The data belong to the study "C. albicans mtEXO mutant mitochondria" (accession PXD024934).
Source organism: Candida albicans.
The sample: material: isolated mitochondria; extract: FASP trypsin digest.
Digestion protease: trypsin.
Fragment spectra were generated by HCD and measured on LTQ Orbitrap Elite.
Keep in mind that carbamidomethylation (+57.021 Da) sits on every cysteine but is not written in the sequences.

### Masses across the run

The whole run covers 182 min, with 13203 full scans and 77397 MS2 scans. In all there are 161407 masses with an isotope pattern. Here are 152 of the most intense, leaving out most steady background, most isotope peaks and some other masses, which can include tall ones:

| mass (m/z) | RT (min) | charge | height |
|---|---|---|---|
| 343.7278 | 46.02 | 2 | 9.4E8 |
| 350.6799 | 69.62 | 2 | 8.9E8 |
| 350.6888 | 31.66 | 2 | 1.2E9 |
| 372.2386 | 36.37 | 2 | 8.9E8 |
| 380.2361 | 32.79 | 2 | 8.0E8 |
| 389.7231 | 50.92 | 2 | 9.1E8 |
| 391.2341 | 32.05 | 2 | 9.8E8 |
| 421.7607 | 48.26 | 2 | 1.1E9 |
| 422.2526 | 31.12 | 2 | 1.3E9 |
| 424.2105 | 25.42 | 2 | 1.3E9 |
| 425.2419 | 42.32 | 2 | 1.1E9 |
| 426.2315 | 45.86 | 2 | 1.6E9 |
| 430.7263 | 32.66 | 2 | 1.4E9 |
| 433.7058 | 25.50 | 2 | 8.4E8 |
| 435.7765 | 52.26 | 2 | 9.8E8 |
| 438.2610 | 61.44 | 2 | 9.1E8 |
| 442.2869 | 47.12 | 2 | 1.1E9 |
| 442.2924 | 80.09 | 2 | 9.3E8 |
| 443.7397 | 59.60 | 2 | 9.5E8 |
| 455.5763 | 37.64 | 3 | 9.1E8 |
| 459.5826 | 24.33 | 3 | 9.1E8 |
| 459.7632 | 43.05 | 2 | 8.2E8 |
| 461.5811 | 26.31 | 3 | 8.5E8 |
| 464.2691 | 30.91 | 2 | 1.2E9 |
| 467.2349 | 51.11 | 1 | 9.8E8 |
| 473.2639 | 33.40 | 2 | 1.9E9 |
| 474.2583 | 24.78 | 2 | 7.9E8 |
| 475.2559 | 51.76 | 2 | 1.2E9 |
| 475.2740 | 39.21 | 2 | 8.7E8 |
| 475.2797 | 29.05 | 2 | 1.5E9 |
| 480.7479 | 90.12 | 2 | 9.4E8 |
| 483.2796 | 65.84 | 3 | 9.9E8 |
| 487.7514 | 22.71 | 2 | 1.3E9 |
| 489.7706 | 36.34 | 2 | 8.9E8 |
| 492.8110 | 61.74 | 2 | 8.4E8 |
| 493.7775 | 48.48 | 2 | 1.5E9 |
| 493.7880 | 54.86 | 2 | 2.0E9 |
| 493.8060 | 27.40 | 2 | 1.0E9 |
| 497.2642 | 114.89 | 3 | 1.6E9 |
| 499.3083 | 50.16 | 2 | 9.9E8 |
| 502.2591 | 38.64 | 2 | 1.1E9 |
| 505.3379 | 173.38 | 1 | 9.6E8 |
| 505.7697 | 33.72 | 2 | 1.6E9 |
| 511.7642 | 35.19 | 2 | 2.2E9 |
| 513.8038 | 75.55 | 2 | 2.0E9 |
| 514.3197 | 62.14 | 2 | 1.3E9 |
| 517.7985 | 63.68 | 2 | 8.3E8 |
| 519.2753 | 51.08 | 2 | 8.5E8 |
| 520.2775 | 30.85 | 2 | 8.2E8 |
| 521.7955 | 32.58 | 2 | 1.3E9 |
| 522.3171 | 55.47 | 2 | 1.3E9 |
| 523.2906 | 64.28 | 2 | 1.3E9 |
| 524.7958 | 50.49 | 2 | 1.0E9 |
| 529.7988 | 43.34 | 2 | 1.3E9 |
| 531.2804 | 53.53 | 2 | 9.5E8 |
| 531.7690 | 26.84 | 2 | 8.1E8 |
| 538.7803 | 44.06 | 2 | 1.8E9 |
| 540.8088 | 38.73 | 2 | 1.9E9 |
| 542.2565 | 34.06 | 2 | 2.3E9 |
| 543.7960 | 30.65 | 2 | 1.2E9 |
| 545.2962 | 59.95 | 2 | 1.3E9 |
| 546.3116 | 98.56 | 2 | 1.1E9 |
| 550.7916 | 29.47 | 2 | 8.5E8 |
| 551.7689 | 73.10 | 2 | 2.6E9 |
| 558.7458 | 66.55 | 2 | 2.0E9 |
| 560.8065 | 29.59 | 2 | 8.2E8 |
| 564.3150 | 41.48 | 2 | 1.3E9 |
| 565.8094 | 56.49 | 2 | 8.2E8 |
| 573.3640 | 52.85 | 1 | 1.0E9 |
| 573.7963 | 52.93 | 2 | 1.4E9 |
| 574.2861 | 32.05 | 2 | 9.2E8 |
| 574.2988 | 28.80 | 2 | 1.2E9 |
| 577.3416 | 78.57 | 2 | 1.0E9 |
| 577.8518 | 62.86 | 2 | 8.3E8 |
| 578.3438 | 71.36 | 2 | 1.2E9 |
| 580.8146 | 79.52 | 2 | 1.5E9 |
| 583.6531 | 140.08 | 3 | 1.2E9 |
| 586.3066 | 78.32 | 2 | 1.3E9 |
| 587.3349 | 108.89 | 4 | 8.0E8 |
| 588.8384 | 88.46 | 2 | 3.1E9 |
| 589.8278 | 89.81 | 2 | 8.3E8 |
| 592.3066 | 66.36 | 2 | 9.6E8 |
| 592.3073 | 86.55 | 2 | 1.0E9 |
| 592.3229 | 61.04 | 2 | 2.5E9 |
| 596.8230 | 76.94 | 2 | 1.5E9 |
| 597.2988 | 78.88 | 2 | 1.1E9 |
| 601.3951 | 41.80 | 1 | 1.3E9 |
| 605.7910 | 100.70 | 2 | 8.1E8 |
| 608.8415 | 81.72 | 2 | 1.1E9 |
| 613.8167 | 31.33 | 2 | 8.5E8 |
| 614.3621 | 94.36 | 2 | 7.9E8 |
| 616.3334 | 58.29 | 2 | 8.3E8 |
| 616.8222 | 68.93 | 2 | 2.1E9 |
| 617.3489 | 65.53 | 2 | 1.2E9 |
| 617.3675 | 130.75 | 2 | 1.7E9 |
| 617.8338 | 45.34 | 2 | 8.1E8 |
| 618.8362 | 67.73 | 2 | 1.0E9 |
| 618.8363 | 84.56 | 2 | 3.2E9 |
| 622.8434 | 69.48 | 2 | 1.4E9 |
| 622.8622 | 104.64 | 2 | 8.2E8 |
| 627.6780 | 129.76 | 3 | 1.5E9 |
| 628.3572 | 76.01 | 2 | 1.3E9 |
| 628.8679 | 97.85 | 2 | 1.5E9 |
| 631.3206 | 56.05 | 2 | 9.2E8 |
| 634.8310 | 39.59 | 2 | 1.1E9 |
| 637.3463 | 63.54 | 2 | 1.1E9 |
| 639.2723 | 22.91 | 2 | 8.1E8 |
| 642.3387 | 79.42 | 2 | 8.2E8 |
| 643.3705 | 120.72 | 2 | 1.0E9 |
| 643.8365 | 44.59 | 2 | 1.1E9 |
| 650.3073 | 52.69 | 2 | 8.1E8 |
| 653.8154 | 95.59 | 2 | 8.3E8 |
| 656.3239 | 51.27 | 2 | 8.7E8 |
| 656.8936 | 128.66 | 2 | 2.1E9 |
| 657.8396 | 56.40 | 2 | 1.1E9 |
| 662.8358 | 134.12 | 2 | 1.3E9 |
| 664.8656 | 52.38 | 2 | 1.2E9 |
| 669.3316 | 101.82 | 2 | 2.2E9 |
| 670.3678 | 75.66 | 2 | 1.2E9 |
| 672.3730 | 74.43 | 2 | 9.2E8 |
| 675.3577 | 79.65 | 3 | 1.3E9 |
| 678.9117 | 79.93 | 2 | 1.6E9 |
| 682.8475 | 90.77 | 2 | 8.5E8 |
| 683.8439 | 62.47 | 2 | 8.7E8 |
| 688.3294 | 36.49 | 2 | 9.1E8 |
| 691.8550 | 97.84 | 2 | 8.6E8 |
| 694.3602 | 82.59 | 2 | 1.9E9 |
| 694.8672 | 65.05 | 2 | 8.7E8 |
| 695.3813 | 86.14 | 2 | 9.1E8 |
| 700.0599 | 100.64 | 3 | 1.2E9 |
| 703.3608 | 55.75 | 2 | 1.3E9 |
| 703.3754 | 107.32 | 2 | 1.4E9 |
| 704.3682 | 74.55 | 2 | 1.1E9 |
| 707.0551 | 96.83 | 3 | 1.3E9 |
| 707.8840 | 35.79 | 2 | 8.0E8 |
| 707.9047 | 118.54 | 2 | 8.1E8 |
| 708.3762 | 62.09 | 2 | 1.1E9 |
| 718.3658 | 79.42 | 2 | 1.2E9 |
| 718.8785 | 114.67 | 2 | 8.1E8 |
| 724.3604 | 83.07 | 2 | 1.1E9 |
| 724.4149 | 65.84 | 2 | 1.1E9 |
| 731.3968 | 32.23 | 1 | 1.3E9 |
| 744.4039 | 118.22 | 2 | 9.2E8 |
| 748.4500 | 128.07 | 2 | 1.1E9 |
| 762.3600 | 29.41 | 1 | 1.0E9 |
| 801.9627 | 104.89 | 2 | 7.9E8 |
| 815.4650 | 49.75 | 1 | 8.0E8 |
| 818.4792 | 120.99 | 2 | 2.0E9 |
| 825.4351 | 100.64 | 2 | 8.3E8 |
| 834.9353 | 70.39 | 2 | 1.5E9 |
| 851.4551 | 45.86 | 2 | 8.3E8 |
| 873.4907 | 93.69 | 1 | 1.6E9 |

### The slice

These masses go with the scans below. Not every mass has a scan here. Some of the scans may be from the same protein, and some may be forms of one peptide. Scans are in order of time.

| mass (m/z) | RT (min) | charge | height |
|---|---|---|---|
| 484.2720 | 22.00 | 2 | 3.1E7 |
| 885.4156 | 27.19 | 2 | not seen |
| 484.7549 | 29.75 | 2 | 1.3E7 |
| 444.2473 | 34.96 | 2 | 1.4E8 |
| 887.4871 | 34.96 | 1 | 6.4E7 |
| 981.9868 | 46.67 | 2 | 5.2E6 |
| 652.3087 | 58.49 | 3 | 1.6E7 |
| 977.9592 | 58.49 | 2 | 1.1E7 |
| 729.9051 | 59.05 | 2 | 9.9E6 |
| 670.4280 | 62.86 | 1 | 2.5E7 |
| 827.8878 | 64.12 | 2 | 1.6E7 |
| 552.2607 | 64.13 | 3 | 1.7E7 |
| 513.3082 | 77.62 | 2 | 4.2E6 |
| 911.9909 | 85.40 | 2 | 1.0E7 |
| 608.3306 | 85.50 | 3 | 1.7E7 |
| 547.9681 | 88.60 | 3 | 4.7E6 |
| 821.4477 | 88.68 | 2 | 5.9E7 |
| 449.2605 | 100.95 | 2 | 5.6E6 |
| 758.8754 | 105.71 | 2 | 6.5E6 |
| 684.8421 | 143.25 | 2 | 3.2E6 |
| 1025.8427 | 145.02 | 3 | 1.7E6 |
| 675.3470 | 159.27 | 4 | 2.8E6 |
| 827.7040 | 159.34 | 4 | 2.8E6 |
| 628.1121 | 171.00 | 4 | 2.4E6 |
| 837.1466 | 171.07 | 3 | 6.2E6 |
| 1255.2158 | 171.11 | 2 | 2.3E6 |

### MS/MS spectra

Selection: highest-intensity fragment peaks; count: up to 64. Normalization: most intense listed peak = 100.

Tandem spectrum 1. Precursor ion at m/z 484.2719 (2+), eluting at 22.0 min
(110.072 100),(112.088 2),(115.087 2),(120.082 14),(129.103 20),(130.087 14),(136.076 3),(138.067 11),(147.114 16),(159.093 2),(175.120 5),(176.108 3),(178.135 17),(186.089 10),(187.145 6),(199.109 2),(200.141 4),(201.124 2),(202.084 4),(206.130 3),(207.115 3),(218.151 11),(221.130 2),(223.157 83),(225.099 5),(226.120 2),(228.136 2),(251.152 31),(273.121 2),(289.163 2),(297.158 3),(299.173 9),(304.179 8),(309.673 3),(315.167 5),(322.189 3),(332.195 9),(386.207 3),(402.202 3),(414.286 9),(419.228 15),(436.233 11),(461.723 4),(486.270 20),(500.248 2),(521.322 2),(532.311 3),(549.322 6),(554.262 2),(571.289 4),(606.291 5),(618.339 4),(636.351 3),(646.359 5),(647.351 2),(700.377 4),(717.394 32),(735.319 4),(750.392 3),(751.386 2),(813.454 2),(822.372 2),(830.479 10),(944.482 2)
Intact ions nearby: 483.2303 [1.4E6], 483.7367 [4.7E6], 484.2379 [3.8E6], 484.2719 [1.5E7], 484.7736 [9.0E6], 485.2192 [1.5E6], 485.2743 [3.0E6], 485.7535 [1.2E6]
Plausible peptides:
  HIANISNAK, probability 99%
Source protein: Enolase 1 (ENO1, P30575)
Identified fragments: imm. H at 110.072, a2 at 223.157, y7 at 717.394, b2 at 251.152, y1-18 at 129.103, y1 at 147.114, y4 at 419.228, y1-17 at 130.087, y2 at 218.151, b4 at 436.233, int AN at 186.089, y8 at 830.479, y3 at 332.195, int IAN at 299.173, b3-18 at 304.179, b5 at 549.322, y3-17 at 315.167, y6 at 646.359, b6-18 at 618.339, y2-18 at 200.141, int SN at 202.084, y5 at 532.311, b6 at 636.351, b7 at 750.392, b6-18^2 at 309.673, y4-17 at 402.202, b3 at 322.189, int ANIS at 386.207, int SNA at 273.121, int NI at 228.136, a5 at 521.322, y8-17 at 813.454, y2-17 at 201.124

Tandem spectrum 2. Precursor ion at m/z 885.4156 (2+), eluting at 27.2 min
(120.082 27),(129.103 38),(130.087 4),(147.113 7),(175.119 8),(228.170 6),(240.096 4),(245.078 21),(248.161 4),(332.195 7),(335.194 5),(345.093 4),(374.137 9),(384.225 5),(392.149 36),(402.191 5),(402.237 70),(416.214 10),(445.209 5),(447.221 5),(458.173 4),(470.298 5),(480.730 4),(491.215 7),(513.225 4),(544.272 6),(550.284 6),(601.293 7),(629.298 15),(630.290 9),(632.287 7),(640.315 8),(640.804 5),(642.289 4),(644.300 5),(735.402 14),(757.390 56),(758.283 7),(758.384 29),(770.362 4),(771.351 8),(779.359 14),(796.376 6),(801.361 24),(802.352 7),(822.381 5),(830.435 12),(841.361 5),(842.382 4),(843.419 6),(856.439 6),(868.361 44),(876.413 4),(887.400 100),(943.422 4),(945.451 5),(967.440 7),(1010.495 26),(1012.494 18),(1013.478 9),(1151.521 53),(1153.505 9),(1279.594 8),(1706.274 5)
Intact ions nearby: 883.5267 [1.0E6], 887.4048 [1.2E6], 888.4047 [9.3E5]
Plausible peptides:
  EDFVKPSSSQDSQSTK, probability 99%
Source protein: Uncharacterized protein (CAALFM_C701700WA, Q5AGY4)
Identified fragments: y11 at 1151.521, y1-18 at 129.103, b3 at 392.149, imm. F at 120.082, b2 at 245.078, b3-18 at 374.137, y12^2 at 640.315, b4 at 491.215, y9 at 967.440, b5-18 at 601.293, y1 at 147.113, y5 at 550.284, y3 at 335.194, y1-17 at 130.087, y2 at 248.161, prec-18^2 at 876.413

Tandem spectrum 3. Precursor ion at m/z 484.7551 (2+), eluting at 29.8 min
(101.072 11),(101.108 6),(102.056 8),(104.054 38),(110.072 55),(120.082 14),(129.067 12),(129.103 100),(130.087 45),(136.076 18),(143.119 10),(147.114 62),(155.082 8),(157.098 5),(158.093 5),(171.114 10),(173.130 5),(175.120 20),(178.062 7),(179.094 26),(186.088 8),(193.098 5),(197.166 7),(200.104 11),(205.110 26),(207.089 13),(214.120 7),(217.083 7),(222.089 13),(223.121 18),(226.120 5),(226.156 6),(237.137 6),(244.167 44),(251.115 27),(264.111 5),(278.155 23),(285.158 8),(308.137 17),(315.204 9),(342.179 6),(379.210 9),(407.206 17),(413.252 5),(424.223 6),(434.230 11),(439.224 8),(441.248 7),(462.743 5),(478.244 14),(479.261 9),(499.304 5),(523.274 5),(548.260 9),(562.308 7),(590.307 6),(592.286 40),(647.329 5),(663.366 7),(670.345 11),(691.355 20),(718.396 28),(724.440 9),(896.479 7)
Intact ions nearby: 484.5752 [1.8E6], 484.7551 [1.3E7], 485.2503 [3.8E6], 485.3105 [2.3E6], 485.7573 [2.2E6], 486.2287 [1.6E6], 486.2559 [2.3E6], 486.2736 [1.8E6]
Plausible peptides:
  GAAVFTSSTK, probability 90%
Source protein: cystathionine gamma-lyase (CYS3, Q5A362)
Identified fragments: y1-18 at 129.103, y1 at 147.114, y1-17 at 130.087, imm. F at 120.082, b2 at 129.067, a2 at 101.072, y6 at 670.345, b3 at 200.104, imm. K at 101.108, y5 at 523.274

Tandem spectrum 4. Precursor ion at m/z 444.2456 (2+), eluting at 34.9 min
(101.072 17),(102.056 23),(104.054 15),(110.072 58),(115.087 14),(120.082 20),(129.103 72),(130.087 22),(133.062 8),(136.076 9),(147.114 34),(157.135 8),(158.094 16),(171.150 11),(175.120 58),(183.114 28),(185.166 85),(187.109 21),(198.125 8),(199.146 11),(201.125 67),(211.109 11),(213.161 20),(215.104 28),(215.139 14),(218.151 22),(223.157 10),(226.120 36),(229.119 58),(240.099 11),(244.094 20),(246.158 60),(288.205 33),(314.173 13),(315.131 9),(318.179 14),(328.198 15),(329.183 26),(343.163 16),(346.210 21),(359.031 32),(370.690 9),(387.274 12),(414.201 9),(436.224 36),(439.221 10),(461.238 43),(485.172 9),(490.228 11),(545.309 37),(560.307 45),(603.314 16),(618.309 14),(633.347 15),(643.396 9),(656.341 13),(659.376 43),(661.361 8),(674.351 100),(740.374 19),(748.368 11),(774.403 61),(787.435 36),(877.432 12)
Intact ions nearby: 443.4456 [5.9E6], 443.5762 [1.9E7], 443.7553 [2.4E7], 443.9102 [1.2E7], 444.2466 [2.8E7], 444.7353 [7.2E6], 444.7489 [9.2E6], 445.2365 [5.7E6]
Plausible peptides:
  IDVVDQAK, probability 99%
Source protein: Enolase 1 (ENO1, P30575)
Identified fragments: y1-18 at 129.103, a2 at 201.125, y7 at 774.403, b2 at 229.119, y5 at 560.307, y6 at 659.376, y4 at 461.238, y1 at 147.114, y3-17 at 329.183, y1-17 at 130.087, y2 at 218.151, y3 at 346.210, imm. Q at 101.072, int VDQ at 343.163, y3-18 at 328.198, int DVV at 314.173, b2-18 at 211.109, int DQA at 315.131, int VDQA at 414.201

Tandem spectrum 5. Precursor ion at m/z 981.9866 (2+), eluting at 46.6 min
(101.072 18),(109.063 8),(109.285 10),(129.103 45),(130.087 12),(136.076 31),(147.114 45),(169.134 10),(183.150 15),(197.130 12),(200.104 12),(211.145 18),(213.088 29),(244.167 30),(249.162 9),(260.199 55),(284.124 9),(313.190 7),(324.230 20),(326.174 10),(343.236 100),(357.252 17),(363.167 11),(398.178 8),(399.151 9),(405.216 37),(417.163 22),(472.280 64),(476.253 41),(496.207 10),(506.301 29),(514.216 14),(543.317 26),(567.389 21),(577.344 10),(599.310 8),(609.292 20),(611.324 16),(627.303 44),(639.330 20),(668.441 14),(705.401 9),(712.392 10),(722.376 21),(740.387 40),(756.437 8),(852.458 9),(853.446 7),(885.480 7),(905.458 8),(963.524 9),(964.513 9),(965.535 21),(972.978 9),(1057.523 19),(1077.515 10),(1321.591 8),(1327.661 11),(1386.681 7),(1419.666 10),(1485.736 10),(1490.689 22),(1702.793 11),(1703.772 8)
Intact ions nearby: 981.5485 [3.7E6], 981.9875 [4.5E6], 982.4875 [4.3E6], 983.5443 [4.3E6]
Plausible peptides:
  KYGQSAGNVGDEGGVAPDIK with an M+1 precursor, probability 90%
Source protein: Enolase 1 (ENO1, P30575)
Identified fragments: y4 at 472.280, y2 at 260.199, y1 at 147.114, y1-18 at 129.103, y13-17^2 at 627.303, imm. Y at 136.076, y5 at 543.317, b16 at 1490.689, y11 at 1057.523, imm. Q at 101.072, y1-17 at 130.087, b18 at 1702.793, y14 at 1327.661, b11 at 1077.515, b15 at 1419.666, y16 at 1485.736, int PDI at 326.174, prec-17^2 at 972.978, b9 at 905.458, y8 at 756.437, y9 at 885.480

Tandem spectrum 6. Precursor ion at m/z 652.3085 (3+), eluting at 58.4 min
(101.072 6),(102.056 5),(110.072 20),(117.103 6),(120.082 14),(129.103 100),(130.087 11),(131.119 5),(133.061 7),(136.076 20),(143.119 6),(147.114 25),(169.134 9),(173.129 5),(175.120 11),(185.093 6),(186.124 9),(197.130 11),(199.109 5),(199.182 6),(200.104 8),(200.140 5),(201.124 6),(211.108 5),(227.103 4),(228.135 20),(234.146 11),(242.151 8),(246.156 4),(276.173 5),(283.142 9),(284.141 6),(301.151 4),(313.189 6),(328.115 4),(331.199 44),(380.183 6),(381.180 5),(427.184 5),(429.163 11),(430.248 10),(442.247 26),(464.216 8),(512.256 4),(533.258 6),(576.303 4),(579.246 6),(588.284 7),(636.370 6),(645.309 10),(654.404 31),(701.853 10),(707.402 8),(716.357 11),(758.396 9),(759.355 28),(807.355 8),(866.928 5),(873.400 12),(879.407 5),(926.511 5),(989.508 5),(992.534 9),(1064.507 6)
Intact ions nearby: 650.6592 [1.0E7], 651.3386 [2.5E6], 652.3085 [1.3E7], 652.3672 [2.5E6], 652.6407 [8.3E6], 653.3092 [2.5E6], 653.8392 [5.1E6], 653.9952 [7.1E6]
Plausible peptides:
  DGKYDLDFKNPESDPSK, probability 99%
Source protein: Enolase 1 (ENO1, P30575)
Identified fragments: y1-18 at 129.103, y3 at 331.199, y7 at 759.355, y1 at 147.114, imm. Y at 136.076, imm. F at 120.082, y8 at 873.400, y2 at 234.146, y1-17 at 130.087, int PESD at 429.163, b3-18 at 283.142, b7 at 807.355, b4 at 464.216, y5 at 533.258, y3-18 at 313.189, b9-18 at 1064.507, b5 at 579.246, y7^2 at 380.183, imm. E at 102.056, b3 at 301.151

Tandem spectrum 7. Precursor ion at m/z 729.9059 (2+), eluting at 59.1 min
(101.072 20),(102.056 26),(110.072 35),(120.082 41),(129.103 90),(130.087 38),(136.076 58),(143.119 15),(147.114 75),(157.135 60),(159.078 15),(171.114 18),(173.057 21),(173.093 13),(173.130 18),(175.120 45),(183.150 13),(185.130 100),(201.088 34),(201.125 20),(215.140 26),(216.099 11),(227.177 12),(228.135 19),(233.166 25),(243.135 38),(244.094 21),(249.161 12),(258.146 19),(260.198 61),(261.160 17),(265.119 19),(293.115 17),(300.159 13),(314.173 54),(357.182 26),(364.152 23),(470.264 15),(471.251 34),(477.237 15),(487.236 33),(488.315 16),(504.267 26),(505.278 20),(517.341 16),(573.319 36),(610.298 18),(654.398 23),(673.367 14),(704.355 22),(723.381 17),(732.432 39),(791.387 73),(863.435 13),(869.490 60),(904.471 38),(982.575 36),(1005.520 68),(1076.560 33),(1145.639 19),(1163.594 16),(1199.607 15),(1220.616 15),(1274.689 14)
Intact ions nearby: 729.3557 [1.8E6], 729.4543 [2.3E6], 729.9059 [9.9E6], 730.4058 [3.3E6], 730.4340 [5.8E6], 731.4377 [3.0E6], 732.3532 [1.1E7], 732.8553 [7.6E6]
Plausible peptides:
  IAEYLSQHSAVLK, probability 99%
Source protein: cystathionine gamma-lyase (CYS3, Q5A362)
Identified fragments: b2 at 185.130, y1-18 at 129.103, y1 at 147.114, y2 at 260.198, y8 at 869.490, a2 at 157.135, imm. Y at 136.076, b3 at 314.173, y1-17 at 130.087, y10^2 at 573.319, y9 at 982.575, imm. H at 110.072, imm. E at 102.056, y6 at 654.398, int AEY at 364.152, imm. Q at 101.072, y10 at 1145.639, int SAV at 258.146, y5 at 517.341, b4 at 477.237, b11 at 1199.607, y11 at 1274.689, y12^2 at 673.367

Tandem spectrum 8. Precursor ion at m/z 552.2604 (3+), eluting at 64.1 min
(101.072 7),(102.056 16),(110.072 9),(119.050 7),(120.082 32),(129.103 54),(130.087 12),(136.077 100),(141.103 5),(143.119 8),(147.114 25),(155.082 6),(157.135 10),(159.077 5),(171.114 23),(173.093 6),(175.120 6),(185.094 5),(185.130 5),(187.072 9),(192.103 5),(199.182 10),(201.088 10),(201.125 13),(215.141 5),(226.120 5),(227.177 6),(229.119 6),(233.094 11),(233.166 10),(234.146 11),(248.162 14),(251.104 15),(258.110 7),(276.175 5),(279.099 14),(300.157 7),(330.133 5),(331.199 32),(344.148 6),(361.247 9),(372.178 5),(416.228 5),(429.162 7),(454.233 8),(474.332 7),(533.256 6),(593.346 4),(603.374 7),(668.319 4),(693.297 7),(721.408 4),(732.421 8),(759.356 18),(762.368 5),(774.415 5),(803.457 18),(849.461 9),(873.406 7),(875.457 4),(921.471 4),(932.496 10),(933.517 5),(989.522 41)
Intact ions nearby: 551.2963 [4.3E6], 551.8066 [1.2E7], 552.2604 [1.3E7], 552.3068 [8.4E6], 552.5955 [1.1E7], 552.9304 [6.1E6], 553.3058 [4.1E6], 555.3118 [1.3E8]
Against scan 6, this peptide measures about 300.14 Da lighter. Recurring here: that scan's y1, y2, y3, y5, y7 and y8. Shifted by that mass: that scan's b5 to 279.099 (b2 here).
Plausible peptides:
  YDLDFKNPESDPSK, probability 99%
Source protein: Enolase 1 (ENO1, P30575)
Identified fragments: imm. Y at 136.077, y1-18 at 129.103, imm. F at 120.082, y3 at 331.199, y1 at 147.114, y7 at 759.356, imm. E at 102.056, a2 at 251.104, b2 at 279.099, y1-17 at 130.087, y2 at 234.146, int PESD at 429.162, y8 at 873.406, int DLD at 344.148, y5 at 533.256
Probably co-isolated: IGEAEELLTK [z=2] - b2 at 171.114, y2 at 248.162, b3 at 300.157, y3 at 361.247, y4 at 474.332, y5 at 603.374, y6 at 732.421, y7 at 803.457, y8 at 932.496, y9 at 989.522

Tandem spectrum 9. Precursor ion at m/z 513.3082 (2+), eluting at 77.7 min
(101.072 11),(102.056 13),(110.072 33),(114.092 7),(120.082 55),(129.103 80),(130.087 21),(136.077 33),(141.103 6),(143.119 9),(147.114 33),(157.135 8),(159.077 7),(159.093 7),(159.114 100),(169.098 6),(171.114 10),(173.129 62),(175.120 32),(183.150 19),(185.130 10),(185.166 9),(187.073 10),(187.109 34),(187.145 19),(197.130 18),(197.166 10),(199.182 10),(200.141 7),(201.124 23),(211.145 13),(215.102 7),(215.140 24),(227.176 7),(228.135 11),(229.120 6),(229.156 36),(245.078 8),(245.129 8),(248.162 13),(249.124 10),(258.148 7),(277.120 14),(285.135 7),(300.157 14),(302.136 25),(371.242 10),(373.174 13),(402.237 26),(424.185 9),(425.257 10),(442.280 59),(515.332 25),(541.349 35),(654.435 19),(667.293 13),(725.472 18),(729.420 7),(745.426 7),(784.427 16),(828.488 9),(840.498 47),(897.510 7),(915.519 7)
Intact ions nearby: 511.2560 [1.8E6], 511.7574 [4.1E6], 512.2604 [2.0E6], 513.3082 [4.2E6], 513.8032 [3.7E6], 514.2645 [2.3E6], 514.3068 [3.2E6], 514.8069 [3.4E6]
Plausible peptides:
  KIFEFLTK, probability 90%
Source protein: Uncharacterized protein (CAALFM_C701700WA, Q5AGY4)
Identified fragments: y1-18 at 129.103, imm. F at 120.082, y1 at 147.114, y1-17 at 130.087, y6 at 784.427, imm. E at 102.056, y2 at 248.162, b3-18 at 371.242, y7 at 897.510
Probably co-isolated: SVDALVPIGR [z=2] - y1 at 175.120, b2 at 187.109, b3 at 302.136, b4 at 373.174, y4 at 442.280, y5 at 541.349, y7 at 725.472, y8 at 840.498

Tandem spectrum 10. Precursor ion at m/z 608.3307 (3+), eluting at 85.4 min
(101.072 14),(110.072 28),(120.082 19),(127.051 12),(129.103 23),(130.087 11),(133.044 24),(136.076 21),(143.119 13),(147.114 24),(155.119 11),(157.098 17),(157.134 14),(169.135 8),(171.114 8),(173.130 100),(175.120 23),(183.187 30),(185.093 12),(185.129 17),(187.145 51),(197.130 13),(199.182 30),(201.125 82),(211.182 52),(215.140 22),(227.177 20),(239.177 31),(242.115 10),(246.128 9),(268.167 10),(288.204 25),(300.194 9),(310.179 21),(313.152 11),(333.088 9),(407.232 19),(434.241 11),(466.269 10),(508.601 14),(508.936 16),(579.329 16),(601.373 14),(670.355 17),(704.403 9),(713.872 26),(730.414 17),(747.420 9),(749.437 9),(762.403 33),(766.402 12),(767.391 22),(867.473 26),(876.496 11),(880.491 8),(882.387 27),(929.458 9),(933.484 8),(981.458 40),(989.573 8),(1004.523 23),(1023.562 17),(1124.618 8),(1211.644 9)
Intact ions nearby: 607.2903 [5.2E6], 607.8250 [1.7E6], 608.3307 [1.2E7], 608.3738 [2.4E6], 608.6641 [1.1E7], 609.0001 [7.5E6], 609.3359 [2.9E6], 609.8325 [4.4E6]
Plausible peptides:
  SIVPSGASTGVHEALELR, probability 99%
Source protein: Enolase 1 (ENO1, P30575)
Identified fragments: a2 at 173.130, b2 at 201.125, y15^2 at 762.403, imm. H at 110.072, y7 at 867.473, y14^2 at 713.872, y2 at 288.204, y1 at 175.120, y13^2 at 670.355, y9 at 1023.562, y6 at 730.414, y15^3 13C at 508.936, y15^3 at 508.601, y5 at 601.373, int PSGA at 313.152, y7^2 at 434.241, int PSG at 242.115, b5-18 at 466.269, y11 at 1211.644, b3 at 300.194, y10 at 1124.618

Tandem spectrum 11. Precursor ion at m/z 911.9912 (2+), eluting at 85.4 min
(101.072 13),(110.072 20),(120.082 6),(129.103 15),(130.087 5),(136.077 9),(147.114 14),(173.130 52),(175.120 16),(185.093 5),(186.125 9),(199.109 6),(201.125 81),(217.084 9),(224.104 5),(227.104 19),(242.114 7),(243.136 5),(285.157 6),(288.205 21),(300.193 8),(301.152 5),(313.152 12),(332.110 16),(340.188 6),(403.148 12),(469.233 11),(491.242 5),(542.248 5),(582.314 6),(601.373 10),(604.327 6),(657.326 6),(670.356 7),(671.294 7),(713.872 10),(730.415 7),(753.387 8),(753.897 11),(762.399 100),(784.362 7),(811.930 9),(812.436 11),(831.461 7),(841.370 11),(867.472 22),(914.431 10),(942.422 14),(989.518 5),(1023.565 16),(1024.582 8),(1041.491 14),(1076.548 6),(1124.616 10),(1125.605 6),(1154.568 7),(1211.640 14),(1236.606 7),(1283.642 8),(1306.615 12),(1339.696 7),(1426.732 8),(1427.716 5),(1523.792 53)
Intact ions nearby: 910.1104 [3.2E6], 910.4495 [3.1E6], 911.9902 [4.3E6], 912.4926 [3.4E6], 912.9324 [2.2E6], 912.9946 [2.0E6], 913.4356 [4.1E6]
The same neutral mass as scan 10, at another charge and at about the same time. Recurring here: scan 10's y6, y7, y9, y10, y11, y13^2, y14^2 and y15^2.
Plausible peptides:
  SIVPSGASTGVHEALELR, probability 99%
Source protein: Enolase 1 (ENO1, P30575)
Identified fragments: y15^2 at 762.399, b2 at 201.125, y15 at 1523.792, a2 at 173.130, y7 at 867.472, y2 at 288.205, imm. H at 110.072, y1 at 175.120, y9 at 1023.565, y11 at 1211.640, int PSGA at 313.152, y16^2 13C at 812.436, y10 at 1124.616, y14^2 at 713.872, y5 at 601.373, y16^2 at 811.930, b3 at 300.193, y15-18^2 at 753.387, y14 at 1426.732, int PSG at 242.114, y13^2 at 670.356, y6 at 730.415, y13 at 1339.696, int PSG-18 at 224.104, int PS at 185.093, int LE at 243.136
Probably co-isolated: SDPELEIVTGGSYDNTK [z=2] - y1 at 147.114, b5 at 542.248, b6 at 671.294, y8 at 841.370, y9 at 942.422, y10 at 1041.491

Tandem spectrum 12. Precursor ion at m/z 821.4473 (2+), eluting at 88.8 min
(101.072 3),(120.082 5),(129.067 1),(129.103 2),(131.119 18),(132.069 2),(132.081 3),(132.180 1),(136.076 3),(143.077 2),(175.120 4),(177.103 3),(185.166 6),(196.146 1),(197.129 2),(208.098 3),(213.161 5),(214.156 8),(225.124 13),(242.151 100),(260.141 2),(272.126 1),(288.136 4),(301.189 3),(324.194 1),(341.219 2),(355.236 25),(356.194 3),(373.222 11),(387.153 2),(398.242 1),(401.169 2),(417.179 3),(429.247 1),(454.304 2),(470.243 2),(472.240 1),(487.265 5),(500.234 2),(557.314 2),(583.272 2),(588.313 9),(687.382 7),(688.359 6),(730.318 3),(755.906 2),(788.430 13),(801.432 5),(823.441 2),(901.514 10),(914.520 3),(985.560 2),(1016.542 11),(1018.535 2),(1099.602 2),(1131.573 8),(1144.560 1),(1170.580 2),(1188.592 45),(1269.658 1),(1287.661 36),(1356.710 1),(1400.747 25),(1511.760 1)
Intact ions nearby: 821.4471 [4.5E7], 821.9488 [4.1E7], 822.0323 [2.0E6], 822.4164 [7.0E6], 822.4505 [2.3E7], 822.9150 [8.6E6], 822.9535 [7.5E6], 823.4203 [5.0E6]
Plausible peptides:
  IQIVGDDLTVTNPTR, probability 99%
Source protein: Enolase 1 (ENO1, P30575)
Identified fragments: b2 at 242.151, y11 at 1188.592, y12 at 1287.661, b3 at 355.236, y13 at 1400.747, b2-17 at 225.124, y7 at 788.430, y9 at 1016.542, y3 at 373.222, y8 at 901.514, y5 at 588.313, a2 at 214.156, y10 at 1131.573, y6 at 687.382, int IV-28 at 185.166, y4 at 487.265, int IV at 213.161, y1 at 175.120, y3-17 at 356.194, imm. Q at 101.072, int QIV at 341.219, y11-18 at 1170.580, y4-17 at 470.243, y14-18^2 at 755.906, b4 at 454.304, int VGDD at 387.153, int GDDL at 401.169, int QIVG at 398.242, int VGD at 272.126

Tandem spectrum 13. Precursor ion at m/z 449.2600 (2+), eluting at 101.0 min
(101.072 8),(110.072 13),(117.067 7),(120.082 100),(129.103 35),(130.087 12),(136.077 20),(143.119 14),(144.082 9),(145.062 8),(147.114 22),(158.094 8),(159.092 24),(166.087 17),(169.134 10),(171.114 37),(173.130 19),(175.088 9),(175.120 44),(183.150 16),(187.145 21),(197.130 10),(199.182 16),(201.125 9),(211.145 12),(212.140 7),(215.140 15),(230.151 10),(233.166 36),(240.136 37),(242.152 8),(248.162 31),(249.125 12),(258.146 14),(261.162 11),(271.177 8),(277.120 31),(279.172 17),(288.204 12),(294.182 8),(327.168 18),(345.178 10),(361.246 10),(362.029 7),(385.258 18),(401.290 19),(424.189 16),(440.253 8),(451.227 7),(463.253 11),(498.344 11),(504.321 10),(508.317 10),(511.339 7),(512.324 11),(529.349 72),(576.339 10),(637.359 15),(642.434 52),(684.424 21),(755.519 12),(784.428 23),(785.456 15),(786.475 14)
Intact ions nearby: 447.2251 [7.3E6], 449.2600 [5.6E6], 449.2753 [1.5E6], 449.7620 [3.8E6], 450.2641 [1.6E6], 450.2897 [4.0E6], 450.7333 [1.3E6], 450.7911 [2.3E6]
Relative to scan 9, the neutral mass is about 128.10 Da lighter. Recurring here: that scan's y1, y2 and y6.
Plausible peptides:
  IFEFLTK, probability 99%
Source protein: Uncharacterized protein (CAALFM_C701700WA, Q5AGY4)
Identified fragments: imm. F at 120.082, a2 at 233.166, y1-18 at 129.103, y2 at 248.162, y6 at 784.428, y1 at 147.114, int FEF at 424.189, y5 at 637.359, y1-17 at 130.087, b2 at 261.162, y2-18 at 230.151, y4 at 508.317, y3 at 361.246, prec-18^2 at 440.253

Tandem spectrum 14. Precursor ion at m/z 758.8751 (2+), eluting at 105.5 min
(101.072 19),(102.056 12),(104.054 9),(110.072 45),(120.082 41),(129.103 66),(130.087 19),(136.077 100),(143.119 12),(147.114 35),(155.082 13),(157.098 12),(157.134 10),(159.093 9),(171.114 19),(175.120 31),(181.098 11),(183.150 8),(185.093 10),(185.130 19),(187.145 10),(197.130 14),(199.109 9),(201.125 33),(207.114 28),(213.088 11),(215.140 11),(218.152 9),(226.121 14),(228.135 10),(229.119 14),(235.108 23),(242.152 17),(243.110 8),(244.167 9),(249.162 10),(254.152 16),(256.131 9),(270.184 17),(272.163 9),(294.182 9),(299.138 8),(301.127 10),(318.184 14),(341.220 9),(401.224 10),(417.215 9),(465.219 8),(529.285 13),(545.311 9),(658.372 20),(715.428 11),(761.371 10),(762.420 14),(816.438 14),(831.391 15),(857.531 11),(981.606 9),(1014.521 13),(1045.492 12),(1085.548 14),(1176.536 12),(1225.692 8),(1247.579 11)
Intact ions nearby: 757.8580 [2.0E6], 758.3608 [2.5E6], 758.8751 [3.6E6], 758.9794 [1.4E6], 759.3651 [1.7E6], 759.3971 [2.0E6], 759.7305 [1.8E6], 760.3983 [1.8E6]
Plausible peptides:
  VGIAMDVASSEFYK, probability 90%
Source protein: Enolase 1 (ENO1, P30575)
Identified fragments: imm. Y at 136.077, a2 at 129.103, imm. F at 120.082, y1 at 147.114, y1-17 at 130.087, b3 at 270.184, int GIA at 242.152, y7 at 831.391, y9 at 1045.492, imm. E at 102.056, y10 at 1176.536, b2 at 157.098, y11 at 1247.579, imm. M at 104.054, b4 at 341.220

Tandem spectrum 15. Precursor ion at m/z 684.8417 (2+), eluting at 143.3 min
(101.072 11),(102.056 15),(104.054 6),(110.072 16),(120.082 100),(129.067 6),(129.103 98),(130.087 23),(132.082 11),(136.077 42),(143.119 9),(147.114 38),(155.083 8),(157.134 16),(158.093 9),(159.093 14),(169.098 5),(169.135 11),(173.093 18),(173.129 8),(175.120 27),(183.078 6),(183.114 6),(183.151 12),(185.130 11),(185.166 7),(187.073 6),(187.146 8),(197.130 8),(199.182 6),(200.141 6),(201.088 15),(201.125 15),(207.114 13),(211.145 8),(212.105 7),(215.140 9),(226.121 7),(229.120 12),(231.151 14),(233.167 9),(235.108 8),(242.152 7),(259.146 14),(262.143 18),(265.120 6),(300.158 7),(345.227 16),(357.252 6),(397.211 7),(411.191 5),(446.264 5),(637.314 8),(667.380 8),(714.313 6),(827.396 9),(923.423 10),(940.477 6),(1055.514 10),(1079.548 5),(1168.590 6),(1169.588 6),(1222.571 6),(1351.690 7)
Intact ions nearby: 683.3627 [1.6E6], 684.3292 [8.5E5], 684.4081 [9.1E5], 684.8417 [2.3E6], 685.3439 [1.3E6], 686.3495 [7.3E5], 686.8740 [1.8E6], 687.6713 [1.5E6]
Plausible peptides:
  EALDLIMDAIDK plus a sodium ion in place of a proton (+21.982 Da), site not determined, probability 90%
Source protein: Enolase 1 (ENO1, P30575)
Identified fragments: y1-18 at 129.103, y1 at 147.114, y1-17 at 130.087, a2 at 173.093, y2 at 262.143, b2 at 201.088, a1 at 102.056, b8 at 923.423, y9 at 1055.514, y7 at 827.396, int ALD at 300.158, imm. M at 104.054, b2-18 at 183.078, y6 at 714.313, y10 13C at 1169.588, b11 at 1222.571, y8 at 940.477, y10 at 1168.590, b4-18 at 411.191, y4 at 446.264

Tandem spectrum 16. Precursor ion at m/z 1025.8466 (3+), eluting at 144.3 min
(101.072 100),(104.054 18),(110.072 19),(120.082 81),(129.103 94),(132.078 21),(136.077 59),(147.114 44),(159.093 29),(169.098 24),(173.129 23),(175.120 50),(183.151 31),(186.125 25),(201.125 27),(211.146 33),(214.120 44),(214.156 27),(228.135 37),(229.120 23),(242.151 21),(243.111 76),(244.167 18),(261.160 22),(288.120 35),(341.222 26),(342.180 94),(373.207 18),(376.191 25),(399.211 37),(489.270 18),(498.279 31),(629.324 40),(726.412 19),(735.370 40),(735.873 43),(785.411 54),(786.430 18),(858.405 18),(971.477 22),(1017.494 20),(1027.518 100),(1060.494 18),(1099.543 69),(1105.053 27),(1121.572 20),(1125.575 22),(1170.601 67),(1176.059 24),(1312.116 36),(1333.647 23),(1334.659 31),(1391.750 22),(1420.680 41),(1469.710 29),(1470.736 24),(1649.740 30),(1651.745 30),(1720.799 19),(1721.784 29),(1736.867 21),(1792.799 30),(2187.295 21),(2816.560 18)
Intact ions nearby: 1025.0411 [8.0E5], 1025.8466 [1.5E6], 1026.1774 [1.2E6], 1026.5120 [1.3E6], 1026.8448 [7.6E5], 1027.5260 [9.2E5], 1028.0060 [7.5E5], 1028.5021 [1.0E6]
Plausible peptides:
  VNQIGTLTESIQAANDSYAAGWGVMVSHR, probability 99%
Source protein: Enolase 1 (ENO1, P30575)
Identified fragments: imm. Q at 101.072, b3 at 342.180, y10 at 1099.543, y11 at 1170.601, imm. Y at 136.077, y7 at 785.411, y1 at 175.120, b2 at 214.120, y13 at 1420.680, y5 at 629.324, y3 at 399.211, y4 at 498.279, y12 13C at 1334.659, y15 at 1649.740, imm. W at 159.093, a2 at 186.125, y12 at 1333.647, y8 at 971.477, imm. H at 110.072, y16 at 1720.799, b7 at 726.412, y20^2 at 1060.494, int GTLT at 373.207, imm. M at 104.054

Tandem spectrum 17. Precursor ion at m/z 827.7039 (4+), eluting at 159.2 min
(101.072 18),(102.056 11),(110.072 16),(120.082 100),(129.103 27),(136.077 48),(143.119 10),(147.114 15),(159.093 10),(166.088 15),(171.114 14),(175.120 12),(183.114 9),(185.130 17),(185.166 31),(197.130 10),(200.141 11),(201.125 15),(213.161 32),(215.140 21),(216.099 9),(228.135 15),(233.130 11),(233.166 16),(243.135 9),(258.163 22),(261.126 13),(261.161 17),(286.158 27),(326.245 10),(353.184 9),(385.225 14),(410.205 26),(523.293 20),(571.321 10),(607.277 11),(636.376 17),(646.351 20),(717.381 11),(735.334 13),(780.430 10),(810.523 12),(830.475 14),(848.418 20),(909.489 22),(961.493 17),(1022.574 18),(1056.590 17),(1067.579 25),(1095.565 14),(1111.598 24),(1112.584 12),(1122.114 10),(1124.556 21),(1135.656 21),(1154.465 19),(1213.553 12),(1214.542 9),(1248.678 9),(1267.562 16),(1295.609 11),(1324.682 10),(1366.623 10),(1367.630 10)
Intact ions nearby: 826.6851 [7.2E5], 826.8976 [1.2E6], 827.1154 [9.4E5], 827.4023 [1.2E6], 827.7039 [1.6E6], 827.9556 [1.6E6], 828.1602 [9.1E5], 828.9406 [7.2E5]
Plausible peptides:
  VLLAVDNTFLSPYLSNPLTHGADVVVHSVTK with an M+1 precursor, probability 85%
Source protein: cystathionine gamma-lyase (CYS3, Q5A362)
Identified fragments: imm. F at 120.082, imm. Y at 136.077, b2 at 213.161, a2 at 185.166, y5^2 at 286.158, y1-18 at 129.103, y20^2 at 1067.579, y11 at 1111.598, imm. H at 110.072, y1 at 147.114, y7^2 at 385.225, y15^2 at 780.430, y5 at 571.321, b3 at 326.245, y12 at 1248.678

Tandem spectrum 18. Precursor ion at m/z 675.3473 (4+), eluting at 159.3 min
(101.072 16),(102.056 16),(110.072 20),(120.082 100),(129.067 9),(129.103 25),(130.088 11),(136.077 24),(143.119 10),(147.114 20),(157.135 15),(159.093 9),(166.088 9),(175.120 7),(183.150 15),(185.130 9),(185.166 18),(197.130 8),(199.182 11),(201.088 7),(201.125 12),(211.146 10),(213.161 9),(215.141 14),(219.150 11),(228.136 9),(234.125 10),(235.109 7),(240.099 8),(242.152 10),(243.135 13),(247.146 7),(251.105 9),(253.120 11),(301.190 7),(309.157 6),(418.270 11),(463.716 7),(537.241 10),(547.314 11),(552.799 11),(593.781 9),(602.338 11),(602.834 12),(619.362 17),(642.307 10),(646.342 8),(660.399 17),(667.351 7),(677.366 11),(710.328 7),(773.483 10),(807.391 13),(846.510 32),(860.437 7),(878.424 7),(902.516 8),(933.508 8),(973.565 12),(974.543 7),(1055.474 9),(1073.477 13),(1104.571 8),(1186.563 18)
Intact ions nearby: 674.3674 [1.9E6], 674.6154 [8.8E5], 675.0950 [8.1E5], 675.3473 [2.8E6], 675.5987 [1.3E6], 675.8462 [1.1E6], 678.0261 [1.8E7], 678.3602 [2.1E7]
Plausible peptides:
  VLNFEDDIASHISHWSNLPFLSR with an M+1 precursor, probability 45%
  TGKKTIIDHSEDVDGEALAACILNK, probability 20%
Source protein: Uncharacterized protein (CAALFM_C701700WA, Q5AGY4), if the peptide is right
Identified fragments (first sequence): imm. F at 120.082, imm. H at 110.072, a2 at 185.166, y5 at 619.362, imm. E at 102.056, y5-17 at 602.338, imm. W at 159.093, b2 at 213.161, y8 at 933.508, y1 at 175.120

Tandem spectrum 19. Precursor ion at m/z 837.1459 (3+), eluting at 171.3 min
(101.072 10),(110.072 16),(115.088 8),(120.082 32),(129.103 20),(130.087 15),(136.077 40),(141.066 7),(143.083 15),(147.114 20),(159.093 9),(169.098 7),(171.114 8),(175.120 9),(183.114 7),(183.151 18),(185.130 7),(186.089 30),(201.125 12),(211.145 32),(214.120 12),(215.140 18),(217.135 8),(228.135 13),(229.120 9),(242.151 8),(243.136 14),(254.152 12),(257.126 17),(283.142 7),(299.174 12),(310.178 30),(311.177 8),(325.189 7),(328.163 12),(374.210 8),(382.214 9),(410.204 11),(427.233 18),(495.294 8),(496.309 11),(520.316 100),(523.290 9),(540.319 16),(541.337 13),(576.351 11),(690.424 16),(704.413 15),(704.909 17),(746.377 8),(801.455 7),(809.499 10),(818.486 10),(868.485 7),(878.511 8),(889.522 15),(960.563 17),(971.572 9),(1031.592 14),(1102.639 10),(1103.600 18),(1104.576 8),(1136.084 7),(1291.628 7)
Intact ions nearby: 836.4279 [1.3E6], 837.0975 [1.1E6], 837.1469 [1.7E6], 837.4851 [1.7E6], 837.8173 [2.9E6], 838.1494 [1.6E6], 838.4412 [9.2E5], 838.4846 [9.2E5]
Plausible peptides:
  LGANAILGVSLAAANAAAAAQGIPLYK, probability 99%
Source protein: Enolase 1 (ENO1, P30575)
Identified fragments: y4 at 520.316, imm. Y at 136.077, int IP at 211.145, int AN at 186.089, y2 at 310.178, y1 at 147.114, y1-18 at 129.103, int IP-28 at 183.151, b5 at 427.233, y9 at 960.563, int ANA at 257.126, b6 at 540.319, y6 at 690.424, y8 at 889.522, int AA at 143.083, y1-17 at 130.087, y10 at 1031.592, int SL at 201.125, int AAAN at 328.163, int AAA at 214.120, int NAI at 299.174, b5-17 at 410.204, y11 at 1102.639, b9 at 809.499, y7 at 818.486, imm. Q at 101.072, b6-17 at 523.290, int AA-28 at 115.088, b10-18 at 878.511, b2 at 171.114, int PLY at 374.210, b3 at 242.151, int SL-18 at 183.114, int AI at 185.130, y7-17 at 801.455

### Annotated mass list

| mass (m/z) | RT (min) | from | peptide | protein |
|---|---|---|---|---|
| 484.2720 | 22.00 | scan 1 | HIANISNAK | ENO1 |
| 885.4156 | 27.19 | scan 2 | EDFVKPSSSQDSQSTK | Uncharacterized protein (Q5AGY4) |
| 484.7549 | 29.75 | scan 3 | GAAVFTSSTK | CYS3 |
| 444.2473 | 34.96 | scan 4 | IDVVDQAK | ENO1 |
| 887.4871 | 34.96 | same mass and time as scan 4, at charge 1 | IDVVDQAK | ENO1 |
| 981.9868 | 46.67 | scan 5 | KYGQSAGNVGDEGGVAPDIK with an M+1 precursor | ENO1 |
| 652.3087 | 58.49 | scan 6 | DGKYDLDFKNPESDPSK | ENO1 |
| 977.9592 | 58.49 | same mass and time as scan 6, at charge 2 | DGKYDLDFKNPESDPSK | ENO1 |
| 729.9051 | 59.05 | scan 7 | IAEYLSQHSAVLK | CYS3 |
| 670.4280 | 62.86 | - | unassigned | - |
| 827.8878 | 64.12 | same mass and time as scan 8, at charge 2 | YDLDFKNPESDPSK | ENO1 |
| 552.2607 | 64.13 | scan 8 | YDLDFKNPESDPSK | ENO1 |
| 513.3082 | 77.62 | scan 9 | KIFEFLTK | Uncharacterized protein (Q5AGY4) |
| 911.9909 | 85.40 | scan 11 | SIVPSGASTGVHEALELR | ENO1 |
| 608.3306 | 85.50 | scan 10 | SIVPSGASTGVHEALELR | ENO1 |
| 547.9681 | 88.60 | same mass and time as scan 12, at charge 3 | IQIVGDDLTVTNPTR | ENO1 |
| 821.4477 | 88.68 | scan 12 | IQIVGDDLTVTNPTR | ENO1 |
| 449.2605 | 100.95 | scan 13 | IFEFLTK | Uncharacterized protein (Q5AGY4) |
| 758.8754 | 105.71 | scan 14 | VGIAMDVASSEFYK | ENO1 |
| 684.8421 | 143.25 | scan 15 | EALDLIMDAIDK + a sodium ion in place of a proton (+21.982 Da) (site open) | ENO1 |
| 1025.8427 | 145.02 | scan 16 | VNQIGTLTESIQAANDSYAAGWGVMVSHR | ENO1 |
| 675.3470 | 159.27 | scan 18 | VLNFEDDIASHISHWSNLPFLSR with an M+1 precursor (only a guess) | Uncharacterized protein (Q5AGY4), if the peptide is right |
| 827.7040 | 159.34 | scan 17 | VLLAVDNTFLSPYLSNPLTHGADVVVHSVTK with an M+1 precursor | CYS3 |
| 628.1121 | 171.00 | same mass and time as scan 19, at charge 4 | LGANAILGVSLAAANAAAAAQGIPLYK | ENO1 |
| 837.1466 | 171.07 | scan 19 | LGANAILGVSLAAANAAAAAQGIPLYK | ENO1 |
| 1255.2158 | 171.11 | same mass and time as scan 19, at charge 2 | LGANAILGVSLAAANAAAAAQGIPLYK | ENO1 |

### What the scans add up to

- Scans 1, 4, 5, 6, 8, 10, 11, 12, 14, 15, 16 and 19: 11 peptides of Enolase 1 (ENO1, P30575). These scans cover residues 34-51, 83-90, 107-142, 202-221, 225-236, 243-273, 319-333 and 350-378 of its 440 residues.
- Scans 2, 9 and 13: 3 peptides of Uncharacterized protein (CAALFM_C701700WA, Q5AGY4). These scans cover residues 25-40 and 91-98 of its 275 residues. Scan 18 may belong here too.
- Scans 3, 7 and 17: 3 peptides of cystathionine gamma-lyase (CYS3, Q5A362). These scans cover residues 179-209, 273-285 and 323-332 of its 399 residues.